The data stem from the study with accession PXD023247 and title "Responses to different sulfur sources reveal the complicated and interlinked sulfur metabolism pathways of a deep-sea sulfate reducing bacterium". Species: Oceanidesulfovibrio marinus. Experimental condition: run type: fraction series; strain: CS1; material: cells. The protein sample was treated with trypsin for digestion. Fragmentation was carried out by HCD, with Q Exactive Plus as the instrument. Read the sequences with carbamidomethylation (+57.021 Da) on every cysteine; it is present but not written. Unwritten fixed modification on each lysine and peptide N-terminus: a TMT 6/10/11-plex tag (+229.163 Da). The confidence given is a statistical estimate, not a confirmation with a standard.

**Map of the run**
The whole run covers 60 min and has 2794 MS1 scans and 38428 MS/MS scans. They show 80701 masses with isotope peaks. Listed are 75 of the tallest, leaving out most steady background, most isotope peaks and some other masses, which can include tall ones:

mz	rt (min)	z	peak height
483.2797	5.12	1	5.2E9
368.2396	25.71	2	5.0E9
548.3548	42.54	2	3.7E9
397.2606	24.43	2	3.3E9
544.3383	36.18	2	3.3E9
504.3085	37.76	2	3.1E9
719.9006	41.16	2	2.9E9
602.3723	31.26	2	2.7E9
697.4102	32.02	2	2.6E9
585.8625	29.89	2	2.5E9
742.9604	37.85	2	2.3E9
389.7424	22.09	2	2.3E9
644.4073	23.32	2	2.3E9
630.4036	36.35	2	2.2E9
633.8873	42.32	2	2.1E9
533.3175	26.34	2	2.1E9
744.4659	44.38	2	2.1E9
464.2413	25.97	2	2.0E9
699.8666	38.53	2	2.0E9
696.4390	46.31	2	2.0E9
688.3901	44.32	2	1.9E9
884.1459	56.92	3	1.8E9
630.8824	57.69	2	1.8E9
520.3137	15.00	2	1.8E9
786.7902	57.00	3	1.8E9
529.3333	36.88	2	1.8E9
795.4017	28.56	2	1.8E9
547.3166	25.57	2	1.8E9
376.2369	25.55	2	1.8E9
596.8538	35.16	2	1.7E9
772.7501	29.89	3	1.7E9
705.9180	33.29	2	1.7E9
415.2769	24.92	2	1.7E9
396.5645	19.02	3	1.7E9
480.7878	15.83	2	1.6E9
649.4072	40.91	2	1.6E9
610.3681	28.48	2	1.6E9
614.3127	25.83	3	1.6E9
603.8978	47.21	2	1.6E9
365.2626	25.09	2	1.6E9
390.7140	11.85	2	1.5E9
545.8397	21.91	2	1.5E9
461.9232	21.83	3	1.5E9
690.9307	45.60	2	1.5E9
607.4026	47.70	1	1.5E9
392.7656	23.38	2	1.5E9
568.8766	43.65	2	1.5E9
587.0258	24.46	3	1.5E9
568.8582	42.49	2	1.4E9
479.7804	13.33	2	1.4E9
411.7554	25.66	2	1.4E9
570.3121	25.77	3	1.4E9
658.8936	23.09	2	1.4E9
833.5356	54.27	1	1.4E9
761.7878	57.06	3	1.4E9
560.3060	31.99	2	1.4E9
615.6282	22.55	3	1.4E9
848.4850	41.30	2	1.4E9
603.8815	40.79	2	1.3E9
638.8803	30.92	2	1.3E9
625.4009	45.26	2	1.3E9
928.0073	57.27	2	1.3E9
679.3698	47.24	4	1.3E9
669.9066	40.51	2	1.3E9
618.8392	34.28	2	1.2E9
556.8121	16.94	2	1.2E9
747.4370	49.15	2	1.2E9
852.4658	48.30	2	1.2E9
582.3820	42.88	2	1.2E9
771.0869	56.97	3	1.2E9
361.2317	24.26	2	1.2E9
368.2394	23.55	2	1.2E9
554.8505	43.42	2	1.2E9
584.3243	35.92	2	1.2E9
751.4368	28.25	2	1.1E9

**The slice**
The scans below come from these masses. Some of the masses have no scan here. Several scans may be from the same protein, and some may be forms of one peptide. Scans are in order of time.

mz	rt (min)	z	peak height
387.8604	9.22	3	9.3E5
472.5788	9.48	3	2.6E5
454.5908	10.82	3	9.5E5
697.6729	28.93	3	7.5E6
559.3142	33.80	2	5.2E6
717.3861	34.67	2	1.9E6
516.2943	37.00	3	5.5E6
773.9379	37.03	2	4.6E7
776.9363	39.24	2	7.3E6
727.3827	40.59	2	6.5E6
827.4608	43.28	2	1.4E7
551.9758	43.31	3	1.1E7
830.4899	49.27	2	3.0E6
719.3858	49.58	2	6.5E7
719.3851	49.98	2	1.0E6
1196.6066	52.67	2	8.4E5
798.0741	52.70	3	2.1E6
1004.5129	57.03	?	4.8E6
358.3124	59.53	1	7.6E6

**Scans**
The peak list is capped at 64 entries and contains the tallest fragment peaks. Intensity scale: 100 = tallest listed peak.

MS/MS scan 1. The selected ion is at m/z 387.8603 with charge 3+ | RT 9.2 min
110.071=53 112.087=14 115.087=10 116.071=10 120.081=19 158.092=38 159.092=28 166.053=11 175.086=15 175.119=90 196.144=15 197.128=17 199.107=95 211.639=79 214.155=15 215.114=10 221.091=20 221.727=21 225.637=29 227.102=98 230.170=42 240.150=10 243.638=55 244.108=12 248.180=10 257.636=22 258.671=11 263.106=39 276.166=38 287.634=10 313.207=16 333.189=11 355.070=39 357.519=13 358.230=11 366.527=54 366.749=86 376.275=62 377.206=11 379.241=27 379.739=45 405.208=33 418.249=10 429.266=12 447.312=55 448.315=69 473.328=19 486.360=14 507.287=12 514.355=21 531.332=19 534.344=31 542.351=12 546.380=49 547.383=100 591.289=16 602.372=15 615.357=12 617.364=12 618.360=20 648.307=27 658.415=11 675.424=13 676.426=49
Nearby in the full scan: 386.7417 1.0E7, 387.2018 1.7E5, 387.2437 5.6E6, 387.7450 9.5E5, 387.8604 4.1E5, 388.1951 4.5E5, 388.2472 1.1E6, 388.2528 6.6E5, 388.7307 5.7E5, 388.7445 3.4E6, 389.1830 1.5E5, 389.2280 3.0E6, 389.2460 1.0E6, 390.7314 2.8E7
Hits:
1. M[Oxidation]HGWETR | almost certain, 99%
Ion assignments: immonium H (110.071), immonium R-NH3 (112.087), y1-NH3 (158.092), immonium W (159.092), y1 (175.119), tag ion (230.170), b2++ (257.636), y2 (276.166), y4-NH3++ (287.634), prec-CH4SO+++ (366.527), b1 (377.206), y3 (405.208), b3-CH4SO (507.287), y4 (591.289), y5 (648.307)

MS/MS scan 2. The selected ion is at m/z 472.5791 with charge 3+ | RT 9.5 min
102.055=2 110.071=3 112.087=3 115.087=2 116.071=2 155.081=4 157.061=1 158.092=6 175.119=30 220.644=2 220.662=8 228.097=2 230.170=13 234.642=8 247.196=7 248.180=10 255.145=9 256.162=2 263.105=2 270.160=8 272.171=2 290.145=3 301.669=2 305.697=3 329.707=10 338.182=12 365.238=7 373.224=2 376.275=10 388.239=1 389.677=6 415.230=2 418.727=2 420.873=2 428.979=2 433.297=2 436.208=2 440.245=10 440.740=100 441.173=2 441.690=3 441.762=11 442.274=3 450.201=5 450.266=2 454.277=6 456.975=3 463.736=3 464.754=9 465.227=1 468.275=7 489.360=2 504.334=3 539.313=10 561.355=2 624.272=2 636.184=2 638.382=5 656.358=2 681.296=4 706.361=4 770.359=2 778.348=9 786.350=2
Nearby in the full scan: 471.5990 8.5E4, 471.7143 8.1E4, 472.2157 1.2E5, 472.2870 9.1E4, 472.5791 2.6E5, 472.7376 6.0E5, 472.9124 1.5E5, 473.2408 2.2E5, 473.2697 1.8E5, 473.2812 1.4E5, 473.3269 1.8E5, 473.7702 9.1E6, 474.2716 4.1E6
Hits:
1. THAVPGNGDYR | almost certain, 99%
Ion assignments: immonium H (110.071), immonium R-NH3 (112.087), y1-NH3 (158.092), y1 (175.119), tag ion (230.170), b2++ (234.642), b3++ (270.160), y2 (338.182), y7++ (389.677), internal PGNGD (441.173), b2-H2O (450.266), b2 (468.275), b3 (539.313), y5 (624.272), b4 (638.382), y6 (681.296), y7 (778.348)

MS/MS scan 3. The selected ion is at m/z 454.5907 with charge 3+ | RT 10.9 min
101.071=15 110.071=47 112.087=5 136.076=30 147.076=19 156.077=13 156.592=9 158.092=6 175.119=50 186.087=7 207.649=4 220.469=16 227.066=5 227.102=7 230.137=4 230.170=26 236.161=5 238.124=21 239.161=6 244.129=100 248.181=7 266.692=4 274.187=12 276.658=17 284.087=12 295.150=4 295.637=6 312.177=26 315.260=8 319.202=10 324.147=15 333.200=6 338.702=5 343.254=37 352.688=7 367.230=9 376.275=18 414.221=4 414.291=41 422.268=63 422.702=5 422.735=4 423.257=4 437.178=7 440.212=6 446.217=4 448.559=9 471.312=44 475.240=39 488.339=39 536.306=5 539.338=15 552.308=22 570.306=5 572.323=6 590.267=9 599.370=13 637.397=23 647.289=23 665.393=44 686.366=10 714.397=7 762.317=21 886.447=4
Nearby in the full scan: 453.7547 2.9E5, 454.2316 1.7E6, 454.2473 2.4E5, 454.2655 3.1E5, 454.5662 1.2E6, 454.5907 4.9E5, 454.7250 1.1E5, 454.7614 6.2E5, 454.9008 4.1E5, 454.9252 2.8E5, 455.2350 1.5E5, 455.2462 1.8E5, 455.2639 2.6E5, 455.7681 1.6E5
Hits:
1. AAEANHYK | about even, 40%
Ion assignments: immonium H (110.071), immonium Y (136.076), tag ion (230.170), y3++ (338.702), y1 (376.275), y2 (539.338), b4 (572.323), b5 (686.366)
Probably co-isolated: IAGQDGDYHR, charge 3, m/z 454.23; its peaks: y1 (175.119), y2 (312.177), b2 (414.291), b3 (471.312), y3 (475.240), y4 (590.267), b4 (599.370), y5 (647.289), b5 (714.397), y6 (762.317), b7 (886.447)

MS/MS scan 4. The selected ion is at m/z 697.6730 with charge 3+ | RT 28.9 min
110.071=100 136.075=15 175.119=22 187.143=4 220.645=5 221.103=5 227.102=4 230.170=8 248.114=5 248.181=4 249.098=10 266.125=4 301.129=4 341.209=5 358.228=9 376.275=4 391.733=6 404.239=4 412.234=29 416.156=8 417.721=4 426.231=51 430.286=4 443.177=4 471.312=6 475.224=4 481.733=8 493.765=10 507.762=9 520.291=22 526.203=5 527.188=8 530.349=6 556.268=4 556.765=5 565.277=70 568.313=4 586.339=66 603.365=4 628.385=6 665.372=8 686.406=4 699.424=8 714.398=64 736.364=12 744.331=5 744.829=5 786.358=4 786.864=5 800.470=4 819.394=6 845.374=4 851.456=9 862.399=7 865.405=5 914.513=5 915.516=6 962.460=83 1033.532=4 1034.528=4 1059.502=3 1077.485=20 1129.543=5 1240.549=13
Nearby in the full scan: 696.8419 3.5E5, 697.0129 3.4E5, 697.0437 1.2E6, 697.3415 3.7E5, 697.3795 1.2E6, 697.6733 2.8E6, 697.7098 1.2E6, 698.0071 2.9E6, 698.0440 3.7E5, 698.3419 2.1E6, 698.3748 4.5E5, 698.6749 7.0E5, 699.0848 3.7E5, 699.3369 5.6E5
Hits:
1. QLDQHYDPETDLMTR | almost certain, 99%
Ion assignments: immonium H (110.071), immonium Y (136.075), y1 (175.119), internal PE (227.102), tag ion (230.170), internal QH (266.125), internal HY (301.129), b1 (358.228), internal HYD (416.156), b5-NH3++ (417.721), b5++ (426.231), internal DPET (443.177), b2 (471.312), y8++ (481.733), b6++ (507.762), y4 (520.291), b7-H2O++ (556.268), b7-NH3++ (556.765), b7++ (565.277), b3 (586.339), a4 (686.406), b4 (714.398), y6 (736.364), y12-H2O++ (744.331), y12-NH3++ (744.829), b11++ (786.358), b11++ isotope (786.864), b5 (851.456), y7 (865.405), y8 (962.460), y9 (1077.485), b7 (1129.543), y10 (1240.549)

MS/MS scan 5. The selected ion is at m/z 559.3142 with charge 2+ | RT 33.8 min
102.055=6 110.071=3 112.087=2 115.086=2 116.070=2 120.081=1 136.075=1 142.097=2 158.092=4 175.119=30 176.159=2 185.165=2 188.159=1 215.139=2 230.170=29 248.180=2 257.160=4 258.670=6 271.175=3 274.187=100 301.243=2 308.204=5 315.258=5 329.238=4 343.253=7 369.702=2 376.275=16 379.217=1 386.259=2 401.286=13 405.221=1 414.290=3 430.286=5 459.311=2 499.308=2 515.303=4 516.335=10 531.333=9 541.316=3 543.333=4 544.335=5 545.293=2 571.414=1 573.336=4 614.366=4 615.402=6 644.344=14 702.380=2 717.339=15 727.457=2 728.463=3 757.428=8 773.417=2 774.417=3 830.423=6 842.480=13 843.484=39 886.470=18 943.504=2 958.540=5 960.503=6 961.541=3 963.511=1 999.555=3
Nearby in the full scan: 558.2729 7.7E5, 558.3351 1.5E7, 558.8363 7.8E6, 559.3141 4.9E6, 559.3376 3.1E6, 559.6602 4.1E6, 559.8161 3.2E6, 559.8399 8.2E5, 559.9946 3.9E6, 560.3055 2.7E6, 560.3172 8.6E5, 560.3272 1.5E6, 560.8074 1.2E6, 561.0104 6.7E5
Hits:
1. WEGDIIR | almost certain, 98%
Ion assignments: immonium E (102.055), immonium R-NH3 (112.087), y1-NH3 (158.092), y1 (175.119), tag ion (230.170), y2-NH3 (271.175), y3 (401.286), b2 (545.293), y5 (573.336), y6 (702.380), b4 (717.339), b5 (830.423), b6 (943.504)

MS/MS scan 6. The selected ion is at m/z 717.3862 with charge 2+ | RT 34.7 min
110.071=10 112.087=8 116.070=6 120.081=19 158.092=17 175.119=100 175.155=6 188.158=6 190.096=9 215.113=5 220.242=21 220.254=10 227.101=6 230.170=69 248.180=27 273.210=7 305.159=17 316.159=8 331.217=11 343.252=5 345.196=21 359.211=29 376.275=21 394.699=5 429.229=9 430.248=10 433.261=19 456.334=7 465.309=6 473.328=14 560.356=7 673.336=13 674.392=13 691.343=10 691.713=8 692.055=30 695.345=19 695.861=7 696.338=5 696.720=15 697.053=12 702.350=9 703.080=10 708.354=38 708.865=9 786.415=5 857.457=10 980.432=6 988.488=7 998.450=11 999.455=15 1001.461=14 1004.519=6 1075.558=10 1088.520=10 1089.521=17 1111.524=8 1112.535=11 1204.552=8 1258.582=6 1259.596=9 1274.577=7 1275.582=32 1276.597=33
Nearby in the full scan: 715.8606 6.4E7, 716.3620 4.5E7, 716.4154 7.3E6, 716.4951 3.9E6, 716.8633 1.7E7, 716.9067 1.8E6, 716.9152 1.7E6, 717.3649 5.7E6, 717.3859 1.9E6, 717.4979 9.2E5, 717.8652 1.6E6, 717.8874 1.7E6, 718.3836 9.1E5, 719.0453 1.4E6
Hits:
1. EAGGEIAMLTGR | almost certain, 99%
Ion assignments: immonium R-NH3 (112.087), y1-NH3 (158.092), y1 (175.119), y2-NH3 (215.113), tag ion (230.170), y3-NH3 (316.159), a1 (331.217), b1 (359.211), b2 (430.248), b5 (673.336), prec-NH3++ (708.865), b6 (786.415), b7 (857.457), b8 (988.488), y10 (1004.519), y11 (1075.558)

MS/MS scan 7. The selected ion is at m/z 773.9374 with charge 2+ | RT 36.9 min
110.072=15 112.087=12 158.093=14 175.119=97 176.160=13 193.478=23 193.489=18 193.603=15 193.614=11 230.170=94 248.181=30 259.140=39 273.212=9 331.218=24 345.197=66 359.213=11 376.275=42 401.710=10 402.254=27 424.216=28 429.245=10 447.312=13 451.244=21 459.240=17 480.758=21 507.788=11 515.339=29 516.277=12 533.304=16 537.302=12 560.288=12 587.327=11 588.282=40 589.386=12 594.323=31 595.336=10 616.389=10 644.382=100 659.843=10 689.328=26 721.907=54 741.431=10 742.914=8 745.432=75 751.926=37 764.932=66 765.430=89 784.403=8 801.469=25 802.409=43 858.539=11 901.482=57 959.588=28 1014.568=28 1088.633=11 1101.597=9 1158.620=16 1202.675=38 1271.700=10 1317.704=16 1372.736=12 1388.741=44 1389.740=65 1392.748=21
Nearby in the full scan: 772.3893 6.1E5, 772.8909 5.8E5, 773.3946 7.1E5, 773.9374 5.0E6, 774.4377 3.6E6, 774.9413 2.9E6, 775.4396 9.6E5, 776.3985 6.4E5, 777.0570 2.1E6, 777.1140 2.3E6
Hits:
1. DNETIVISGLTR | almost certain, 99%
Ion assignments: immonium R-NH3 (112.087), y1-NH3 (158.093), y1 (175.119), tag ion (230.170), y2-NH3 (259.140), b1 (345.197), y4-NH3 (429.245), b2 (459.240), y5-NH3 (516.277), y5 (533.304), a3 (560.288), b3 (588.282), b4 (689.328), prec-H2O++ (764.932), prec-H2O++ isotope (765.430), b5-H2O (784.403), b5 (802.409), y8 (858.539), b6 (901.482), y9 (959.588), b7 (1014.568), y10 (1088.633), b8 (1101.597), b9 (1158.620), y11 (1202.675), b10 (1271.700)

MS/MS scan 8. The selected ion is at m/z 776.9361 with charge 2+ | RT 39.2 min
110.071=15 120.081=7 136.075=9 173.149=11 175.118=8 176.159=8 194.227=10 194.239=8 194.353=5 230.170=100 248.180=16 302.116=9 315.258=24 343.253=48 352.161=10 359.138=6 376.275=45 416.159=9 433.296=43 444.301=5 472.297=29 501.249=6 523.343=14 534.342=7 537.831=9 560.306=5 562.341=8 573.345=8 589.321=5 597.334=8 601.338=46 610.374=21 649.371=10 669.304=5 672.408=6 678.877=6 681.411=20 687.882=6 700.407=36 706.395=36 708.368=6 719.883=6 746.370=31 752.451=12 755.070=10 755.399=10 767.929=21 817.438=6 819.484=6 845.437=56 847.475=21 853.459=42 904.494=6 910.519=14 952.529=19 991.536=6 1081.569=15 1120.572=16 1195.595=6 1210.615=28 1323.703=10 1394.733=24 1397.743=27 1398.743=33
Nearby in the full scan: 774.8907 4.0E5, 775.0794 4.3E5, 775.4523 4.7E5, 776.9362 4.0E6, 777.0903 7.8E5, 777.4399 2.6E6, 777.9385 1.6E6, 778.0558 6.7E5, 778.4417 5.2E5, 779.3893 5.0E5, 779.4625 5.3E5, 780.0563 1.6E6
Hits:
1. IEEVFGSEGK | almost certain, 99%
Ion assignments: immonium F (120.081), tag ion (230.170), a1 (315.258), b1 (343.253), y1 (376.275), y2 (433.296), a2 (444.301), b2 (472.297), y3 (562.341), a3 (573.345), b3 (601.338), y4 (649.371), a4 (672.408), b4 (700.407), y5 (706.395), prec-H2O++ (767.929), a5 (819.484), b5 (847.475), y6 (853.459), b6 (904.494), y7 (952.529), b7 (991.536), y8 (1081.569), b8 (1120.572), y9 (1210.615)

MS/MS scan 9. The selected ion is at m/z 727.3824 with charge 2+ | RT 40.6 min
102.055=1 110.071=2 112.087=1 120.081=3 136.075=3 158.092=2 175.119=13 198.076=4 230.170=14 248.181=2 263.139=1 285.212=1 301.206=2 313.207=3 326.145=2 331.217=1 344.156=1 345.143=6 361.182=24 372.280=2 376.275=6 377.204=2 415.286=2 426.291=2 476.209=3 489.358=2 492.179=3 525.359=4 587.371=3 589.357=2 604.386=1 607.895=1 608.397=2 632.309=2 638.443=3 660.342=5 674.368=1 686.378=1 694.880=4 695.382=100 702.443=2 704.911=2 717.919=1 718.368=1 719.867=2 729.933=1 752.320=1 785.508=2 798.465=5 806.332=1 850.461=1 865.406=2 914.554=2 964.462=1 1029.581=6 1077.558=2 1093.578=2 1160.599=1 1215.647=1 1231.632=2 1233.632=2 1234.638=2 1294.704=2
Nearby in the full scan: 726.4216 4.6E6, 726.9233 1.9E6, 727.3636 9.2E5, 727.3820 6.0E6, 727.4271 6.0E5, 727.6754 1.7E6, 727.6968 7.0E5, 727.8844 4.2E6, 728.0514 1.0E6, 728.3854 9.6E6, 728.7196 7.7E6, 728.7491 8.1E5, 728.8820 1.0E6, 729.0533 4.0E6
Hits:
1. M[Oxidation]LVLFEDGER | almost certain, 99%
Ion assignments: immonium E (102.055), immonium R-NH3 (112.087), immonium F (120.081), y1-NH3 (158.092), y1 (175.119), tag ion (230.170), y3-NH3 (344.156), y3 (361.182), b1 (377.204), b2-CH4SO (426.291), y4 (476.209), b3-CH4SO (525.359), b3 (589.357), b4-CH4SO (638.443), prec-CH4SO++ (695.382), b4 (702.443), prec-H2O++ (718.368), y6 (752.320), b5-CH4SO (785.508), y7 (865.406), b6-CH4SO (914.554), b7-CH4SO (1029.581), y9 (1077.558), b7 (1093.578), b9-CH4SO (1215.647)

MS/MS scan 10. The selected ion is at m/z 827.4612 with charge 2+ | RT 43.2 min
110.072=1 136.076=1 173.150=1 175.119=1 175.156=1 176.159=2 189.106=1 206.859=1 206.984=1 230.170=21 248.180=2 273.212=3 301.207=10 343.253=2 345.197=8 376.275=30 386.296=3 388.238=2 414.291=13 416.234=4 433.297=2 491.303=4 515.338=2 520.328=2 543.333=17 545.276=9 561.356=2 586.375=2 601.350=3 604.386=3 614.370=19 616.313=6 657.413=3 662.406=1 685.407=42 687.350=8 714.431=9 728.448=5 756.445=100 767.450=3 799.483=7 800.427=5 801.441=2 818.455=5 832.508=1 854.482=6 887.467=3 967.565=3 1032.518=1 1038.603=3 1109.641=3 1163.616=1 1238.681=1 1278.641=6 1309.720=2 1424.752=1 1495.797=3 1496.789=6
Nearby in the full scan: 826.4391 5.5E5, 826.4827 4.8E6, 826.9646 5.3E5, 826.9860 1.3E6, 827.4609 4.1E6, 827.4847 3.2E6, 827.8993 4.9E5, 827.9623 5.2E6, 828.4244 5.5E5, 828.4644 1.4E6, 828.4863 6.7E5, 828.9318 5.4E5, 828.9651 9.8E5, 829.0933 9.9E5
Hits:
1. DAEAALSYLDK | almost certain, 99%
Ion assignments: immonium Y (136.076), tag ion (230.170), b1 (345.197), y1 (376.275), a2 (388.238), b2 (416.234), y2 (491.303), b3 (545.276), y3-H2O (586.375), y3 (604.386), b4 (616.313), b5 (687.350), y4 (767.450), b6 (800.427), prec-H2O++ (818.455), y5 (854.482), b7 (887.467), y6 (967.565), b8-H2O (1032.518), y7 (1038.603), y8 (1109.641), b9 (1163.616), y9 (1238.681), b10 (1278.641), y10 (1309.720)

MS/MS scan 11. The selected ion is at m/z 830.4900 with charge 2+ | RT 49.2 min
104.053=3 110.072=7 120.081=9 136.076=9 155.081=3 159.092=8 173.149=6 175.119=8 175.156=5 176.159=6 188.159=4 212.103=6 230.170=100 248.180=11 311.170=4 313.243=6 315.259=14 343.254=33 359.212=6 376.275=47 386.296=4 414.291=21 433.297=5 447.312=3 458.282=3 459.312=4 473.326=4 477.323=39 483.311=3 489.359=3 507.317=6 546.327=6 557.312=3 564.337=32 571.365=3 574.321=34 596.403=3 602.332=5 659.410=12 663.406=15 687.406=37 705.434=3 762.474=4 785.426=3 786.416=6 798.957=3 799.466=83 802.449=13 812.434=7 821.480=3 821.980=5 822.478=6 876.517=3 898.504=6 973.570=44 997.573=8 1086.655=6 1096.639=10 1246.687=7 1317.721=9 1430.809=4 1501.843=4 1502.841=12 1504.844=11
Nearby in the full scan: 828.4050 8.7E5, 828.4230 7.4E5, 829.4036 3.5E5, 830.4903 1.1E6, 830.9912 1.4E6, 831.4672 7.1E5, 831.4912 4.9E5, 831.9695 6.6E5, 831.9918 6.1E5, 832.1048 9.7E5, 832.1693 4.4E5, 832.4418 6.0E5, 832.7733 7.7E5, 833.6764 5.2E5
Hits:
1. LACLPNVVGMK | almost certain, 99%
Ion assignments: immonium M (104.053), internal PN (212.103), tag ion (230.170), internal PNV (311.170), a1 (315.259), b1 (343.254), y1 (376.275), a2 (386.296), b2 (414.291), y2 (507.317), a3 (546.327), y3 (564.337), b3 (574.321), a4 (659.410), y4 (663.406), b4 (687.406), y5 (762.474), prec-H2O++ (821.480), prec-NH3++ (821.980), prec-NH3++ isotope (822.478), y6 (876.517), b6 (898.504), y7 (973.570), b7 (997.573), y8 (1086.655), b8 (1096.639), y9 (1246.687), y10 (1317.721)

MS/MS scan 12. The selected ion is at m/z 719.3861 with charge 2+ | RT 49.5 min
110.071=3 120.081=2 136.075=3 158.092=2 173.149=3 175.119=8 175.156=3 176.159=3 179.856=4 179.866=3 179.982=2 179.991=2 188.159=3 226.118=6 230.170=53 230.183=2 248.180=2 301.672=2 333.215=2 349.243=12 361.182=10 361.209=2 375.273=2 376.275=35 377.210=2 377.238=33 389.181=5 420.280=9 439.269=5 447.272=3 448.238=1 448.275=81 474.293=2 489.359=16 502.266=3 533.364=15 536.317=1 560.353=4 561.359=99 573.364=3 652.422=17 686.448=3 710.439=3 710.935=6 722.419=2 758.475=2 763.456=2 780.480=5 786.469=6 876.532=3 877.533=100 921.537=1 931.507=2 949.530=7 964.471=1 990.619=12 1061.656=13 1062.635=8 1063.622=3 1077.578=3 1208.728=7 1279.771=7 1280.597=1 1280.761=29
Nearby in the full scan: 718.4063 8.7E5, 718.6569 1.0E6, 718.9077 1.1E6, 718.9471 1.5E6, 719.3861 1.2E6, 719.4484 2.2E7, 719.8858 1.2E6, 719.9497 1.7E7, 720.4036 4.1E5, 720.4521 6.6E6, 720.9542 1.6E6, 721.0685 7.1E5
Compared with scan 9, this peptide measures about 15.99 Da lighter. Shared peaks include that scan's y1 and y3. Moved by the same mass: scan 9's b1 to 361.209, b3 to 573.364, b4 to 686.448, b7 to 1077.578.
Hits:
1. MLVLFEDGER | highly likely, 90%
Ion assignments: immonium F (120.081), y1-NH3 (158.092), y1 (175.119), tag ion (230.170), a1 (333.215), y3 (361.182), b1 (361.209), b2 (474.293), b3 (573.364), b4 (686.448), y8 (964.471), b7 (1077.578)
Probably co-isolated: FALPQYLK, charge 2, m/z 719.45; its peaks: y1 (376.275), b2 (448.275), y2 (489.359), b3 (561.359), y3 (652.422), y4 (780.480), b5 (786.469), y5 (877.533), b6 (949.530), y6 (990.619), y7 (1061.656)

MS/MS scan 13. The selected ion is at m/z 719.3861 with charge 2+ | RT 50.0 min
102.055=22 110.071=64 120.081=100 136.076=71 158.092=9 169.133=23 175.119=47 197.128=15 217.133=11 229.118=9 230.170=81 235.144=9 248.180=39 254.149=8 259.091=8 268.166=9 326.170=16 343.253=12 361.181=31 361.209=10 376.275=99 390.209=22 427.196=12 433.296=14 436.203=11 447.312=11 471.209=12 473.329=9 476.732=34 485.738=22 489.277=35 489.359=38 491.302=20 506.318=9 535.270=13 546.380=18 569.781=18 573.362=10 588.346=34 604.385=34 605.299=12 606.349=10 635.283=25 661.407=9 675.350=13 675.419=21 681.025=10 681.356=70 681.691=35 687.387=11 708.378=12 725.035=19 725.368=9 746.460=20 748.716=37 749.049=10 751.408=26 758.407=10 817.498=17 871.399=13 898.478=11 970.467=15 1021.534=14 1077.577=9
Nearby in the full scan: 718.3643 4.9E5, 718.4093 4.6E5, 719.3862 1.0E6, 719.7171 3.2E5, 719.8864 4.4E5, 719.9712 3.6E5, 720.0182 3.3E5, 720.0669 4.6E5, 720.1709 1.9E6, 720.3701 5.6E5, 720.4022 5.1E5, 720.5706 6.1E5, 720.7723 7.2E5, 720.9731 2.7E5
The same precursor as scan 12. Recurring here: that scan's b1, b3, b7, y1 and y3.
Hits:
1. MLVLFEDGER | highly likely, 90%
Ion assignments: immonium E (102.055), immonium F (120.081), y1-NH3 (158.092), y1 (175.119), tag ion (230.170), y3 (361.181), b1 (361.209), b3 (573.362), b7 (1077.577)

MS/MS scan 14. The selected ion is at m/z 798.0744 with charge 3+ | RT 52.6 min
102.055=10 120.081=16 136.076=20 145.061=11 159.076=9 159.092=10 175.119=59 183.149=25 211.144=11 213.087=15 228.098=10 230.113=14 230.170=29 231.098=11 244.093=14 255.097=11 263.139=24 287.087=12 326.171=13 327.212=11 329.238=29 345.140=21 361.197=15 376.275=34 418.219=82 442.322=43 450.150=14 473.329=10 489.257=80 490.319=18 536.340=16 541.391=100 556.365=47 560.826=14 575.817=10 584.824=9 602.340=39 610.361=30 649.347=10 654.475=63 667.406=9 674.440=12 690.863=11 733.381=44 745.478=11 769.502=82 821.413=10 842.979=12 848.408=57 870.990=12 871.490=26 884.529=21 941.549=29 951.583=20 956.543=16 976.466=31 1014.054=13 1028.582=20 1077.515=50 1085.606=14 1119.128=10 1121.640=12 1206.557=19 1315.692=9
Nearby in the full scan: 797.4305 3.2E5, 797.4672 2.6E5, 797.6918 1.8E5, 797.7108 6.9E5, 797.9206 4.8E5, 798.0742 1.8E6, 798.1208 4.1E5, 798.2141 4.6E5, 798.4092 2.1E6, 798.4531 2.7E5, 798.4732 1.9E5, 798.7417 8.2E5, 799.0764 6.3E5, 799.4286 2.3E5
Hits:
1. VLVLDN[Deamidated]GSGTETQDMLAGWR | almost certain, 99%
Ion assignments: immonium E (102.055), internal GS (145.061), internal GT (159.076), immonium W (159.092), y1 (175.119), internal TE-H2O (213.087), internal TQ (230.113), tag ion (230.170), internal TE (231.098), internal QD (244.093), b1 (329.238), internal TQD (345.140), y2 (361.197), y3 (418.219), b2 (442.322), y4 (489.257), b3 (541.391), y5 (602.340), b4 (654.475), y6 (733.381), b5 (769.502), y7 (848.408), b6 (884.529), b7 (941.549), y8 (976.466), b8 (1028.582), y9 (1077.515), b9 (1085.606), y10 (1206.557), b11 (1315.692)

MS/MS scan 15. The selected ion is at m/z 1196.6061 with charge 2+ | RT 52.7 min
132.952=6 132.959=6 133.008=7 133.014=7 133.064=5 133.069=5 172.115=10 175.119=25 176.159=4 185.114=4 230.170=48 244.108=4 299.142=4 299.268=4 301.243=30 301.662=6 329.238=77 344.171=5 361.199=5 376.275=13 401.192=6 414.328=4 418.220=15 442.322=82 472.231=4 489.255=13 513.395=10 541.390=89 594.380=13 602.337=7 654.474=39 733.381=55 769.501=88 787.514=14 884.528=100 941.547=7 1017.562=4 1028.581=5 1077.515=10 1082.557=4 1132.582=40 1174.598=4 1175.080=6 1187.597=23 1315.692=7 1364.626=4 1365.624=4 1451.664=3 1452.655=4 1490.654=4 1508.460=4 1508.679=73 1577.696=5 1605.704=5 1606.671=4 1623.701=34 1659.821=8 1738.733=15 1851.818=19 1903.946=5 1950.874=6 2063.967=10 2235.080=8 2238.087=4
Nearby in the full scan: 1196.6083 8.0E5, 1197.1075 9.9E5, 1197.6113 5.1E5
The same neutral mass as scan 14, at another charge and at about the same time. Recurring here: scan 14's b11, y1, y2, y3, y4, y5, y6 and y9.
Hits:
1. VLVLDN[Deamidated]GSGTETQDMLAGWR | almost certain, 99%
Ion assignments: y1 (175.119), tag ion (230.170), internal GW (244.108), a1 (301.243), b1 (329.238), y2-NH3 (344.171), y2 (361.199), y3-NH3 (401.192), a2 (414.328), y3 (418.220), b2 (442.322), y4-NH3 (472.231), y4 (489.255), a3 (513.395), b3 (541.390), y5 (602.337), b4 (654.474), y6 (733.381), b5 (769.501), b6 (884.528), b7 (941.547), b8 (1028.581), y9 (1077.515), prec-H2O++ (1187.597), b11 (1315.692), y12 (1364.626), y12 isotope (1365.624), y13 (1451.664), y13 isotope (1452.655), y14 (1508.679), y15-H2O (1605.704), y15-NH3 (1606.671), y15 (1623.701), b14 (1659.821), y16 (1738.733), y17 (1851.818), b16 (1903.946), y18 (1950.874), y19 (2063.967)

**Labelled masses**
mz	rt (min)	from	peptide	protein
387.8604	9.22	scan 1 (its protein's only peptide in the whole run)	M[Oxidation]HGWETR	Glycosyltransferase family 2 protein (A0ABX6NAX1) (rests on one peptide)
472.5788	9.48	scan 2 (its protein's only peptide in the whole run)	THAVPGNGDYR	Type-4 uracil-DNA glycosylase (A0A6P1ZDJ4) (rests on one peptide)
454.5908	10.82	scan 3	AAEANHYK (only a guess)	Glycosyltransferase (A0ABX6NJA4), if the peptide is right
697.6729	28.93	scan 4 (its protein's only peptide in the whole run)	QLDQHYDPETDLMTR	Uncharacterized protein (A0ABX6NJZ6) (rests on one peptide)
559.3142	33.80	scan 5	WEGDIIR	pilQ
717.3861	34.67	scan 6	EAGGEIAMLTGR	Dihydrodipicolinate synthase family protein (A0A6P1ZHI1)
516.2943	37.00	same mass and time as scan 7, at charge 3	DNETIVISGLTR	pilQ
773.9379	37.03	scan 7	DNETIVISGLTR	pilQ
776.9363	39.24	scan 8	IEEVFGSEGK	Uncharacterized protein (A0A6P1ZFL5)
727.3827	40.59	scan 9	M[Oxidation]LVLFEDGER	Uncharacterized protein (A0A6P1ZFL5)
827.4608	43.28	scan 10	DAEAALSYLDK	Glycosyltransferase (A0ABX6NJA4)
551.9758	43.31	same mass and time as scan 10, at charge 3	DAEAALSYLDK	Glycosyltransferase (A0ABX6NJA4)
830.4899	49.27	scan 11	LACLPNVVGMK	Dihydrodipicolinate synthase family protein (A0A6P1ZHI1)
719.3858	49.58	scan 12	MLVLFEDGER	Uncharacterized protein (A0A6P1ZFL5)
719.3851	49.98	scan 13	MLVLFEDGER	Uncharacterized protein (A0A6P1ZFL5)
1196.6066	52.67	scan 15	VLVLDN[Deamidated]GSGTETQDMLAGWR	Glycosyltransferase (A0ABX6NJA4)
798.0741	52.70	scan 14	VLVLDN[Deamidated]GSGTETQDMLAGWR	Glycosyltransferase (A0ABX6NJA4)
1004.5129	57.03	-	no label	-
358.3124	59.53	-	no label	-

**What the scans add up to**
- Scans 5 and 7: 2 peptides of Type IV pilus secretin PilQ (pilQ, A0A6P1ZIH4). These scans cover residues 139-145 and 467-478 of its 569 residues.
- Scans 6 and 11: 2 peptides of Dihydrodipicolinate synthase family protein (DQK91_15275, A0A6P1ZHI1). These scans cover residues 142-152 and 170-181 of its 290 residues.
- Scans 8, 9, 12 and 13: 2 peptides of Uncharacterized protein (DQK91_11545, A0A6P1ZFL5). These scans cover residues 86-105 of its 113 residues.
- Scans 10, 14 and 15: 2 peptides of Glycosyltransferase (E8L03_14715, A0ABX6NJA4). These scans cover residues 99-109 and 271-290 of its 541 residues. Scan 3 may belong here too.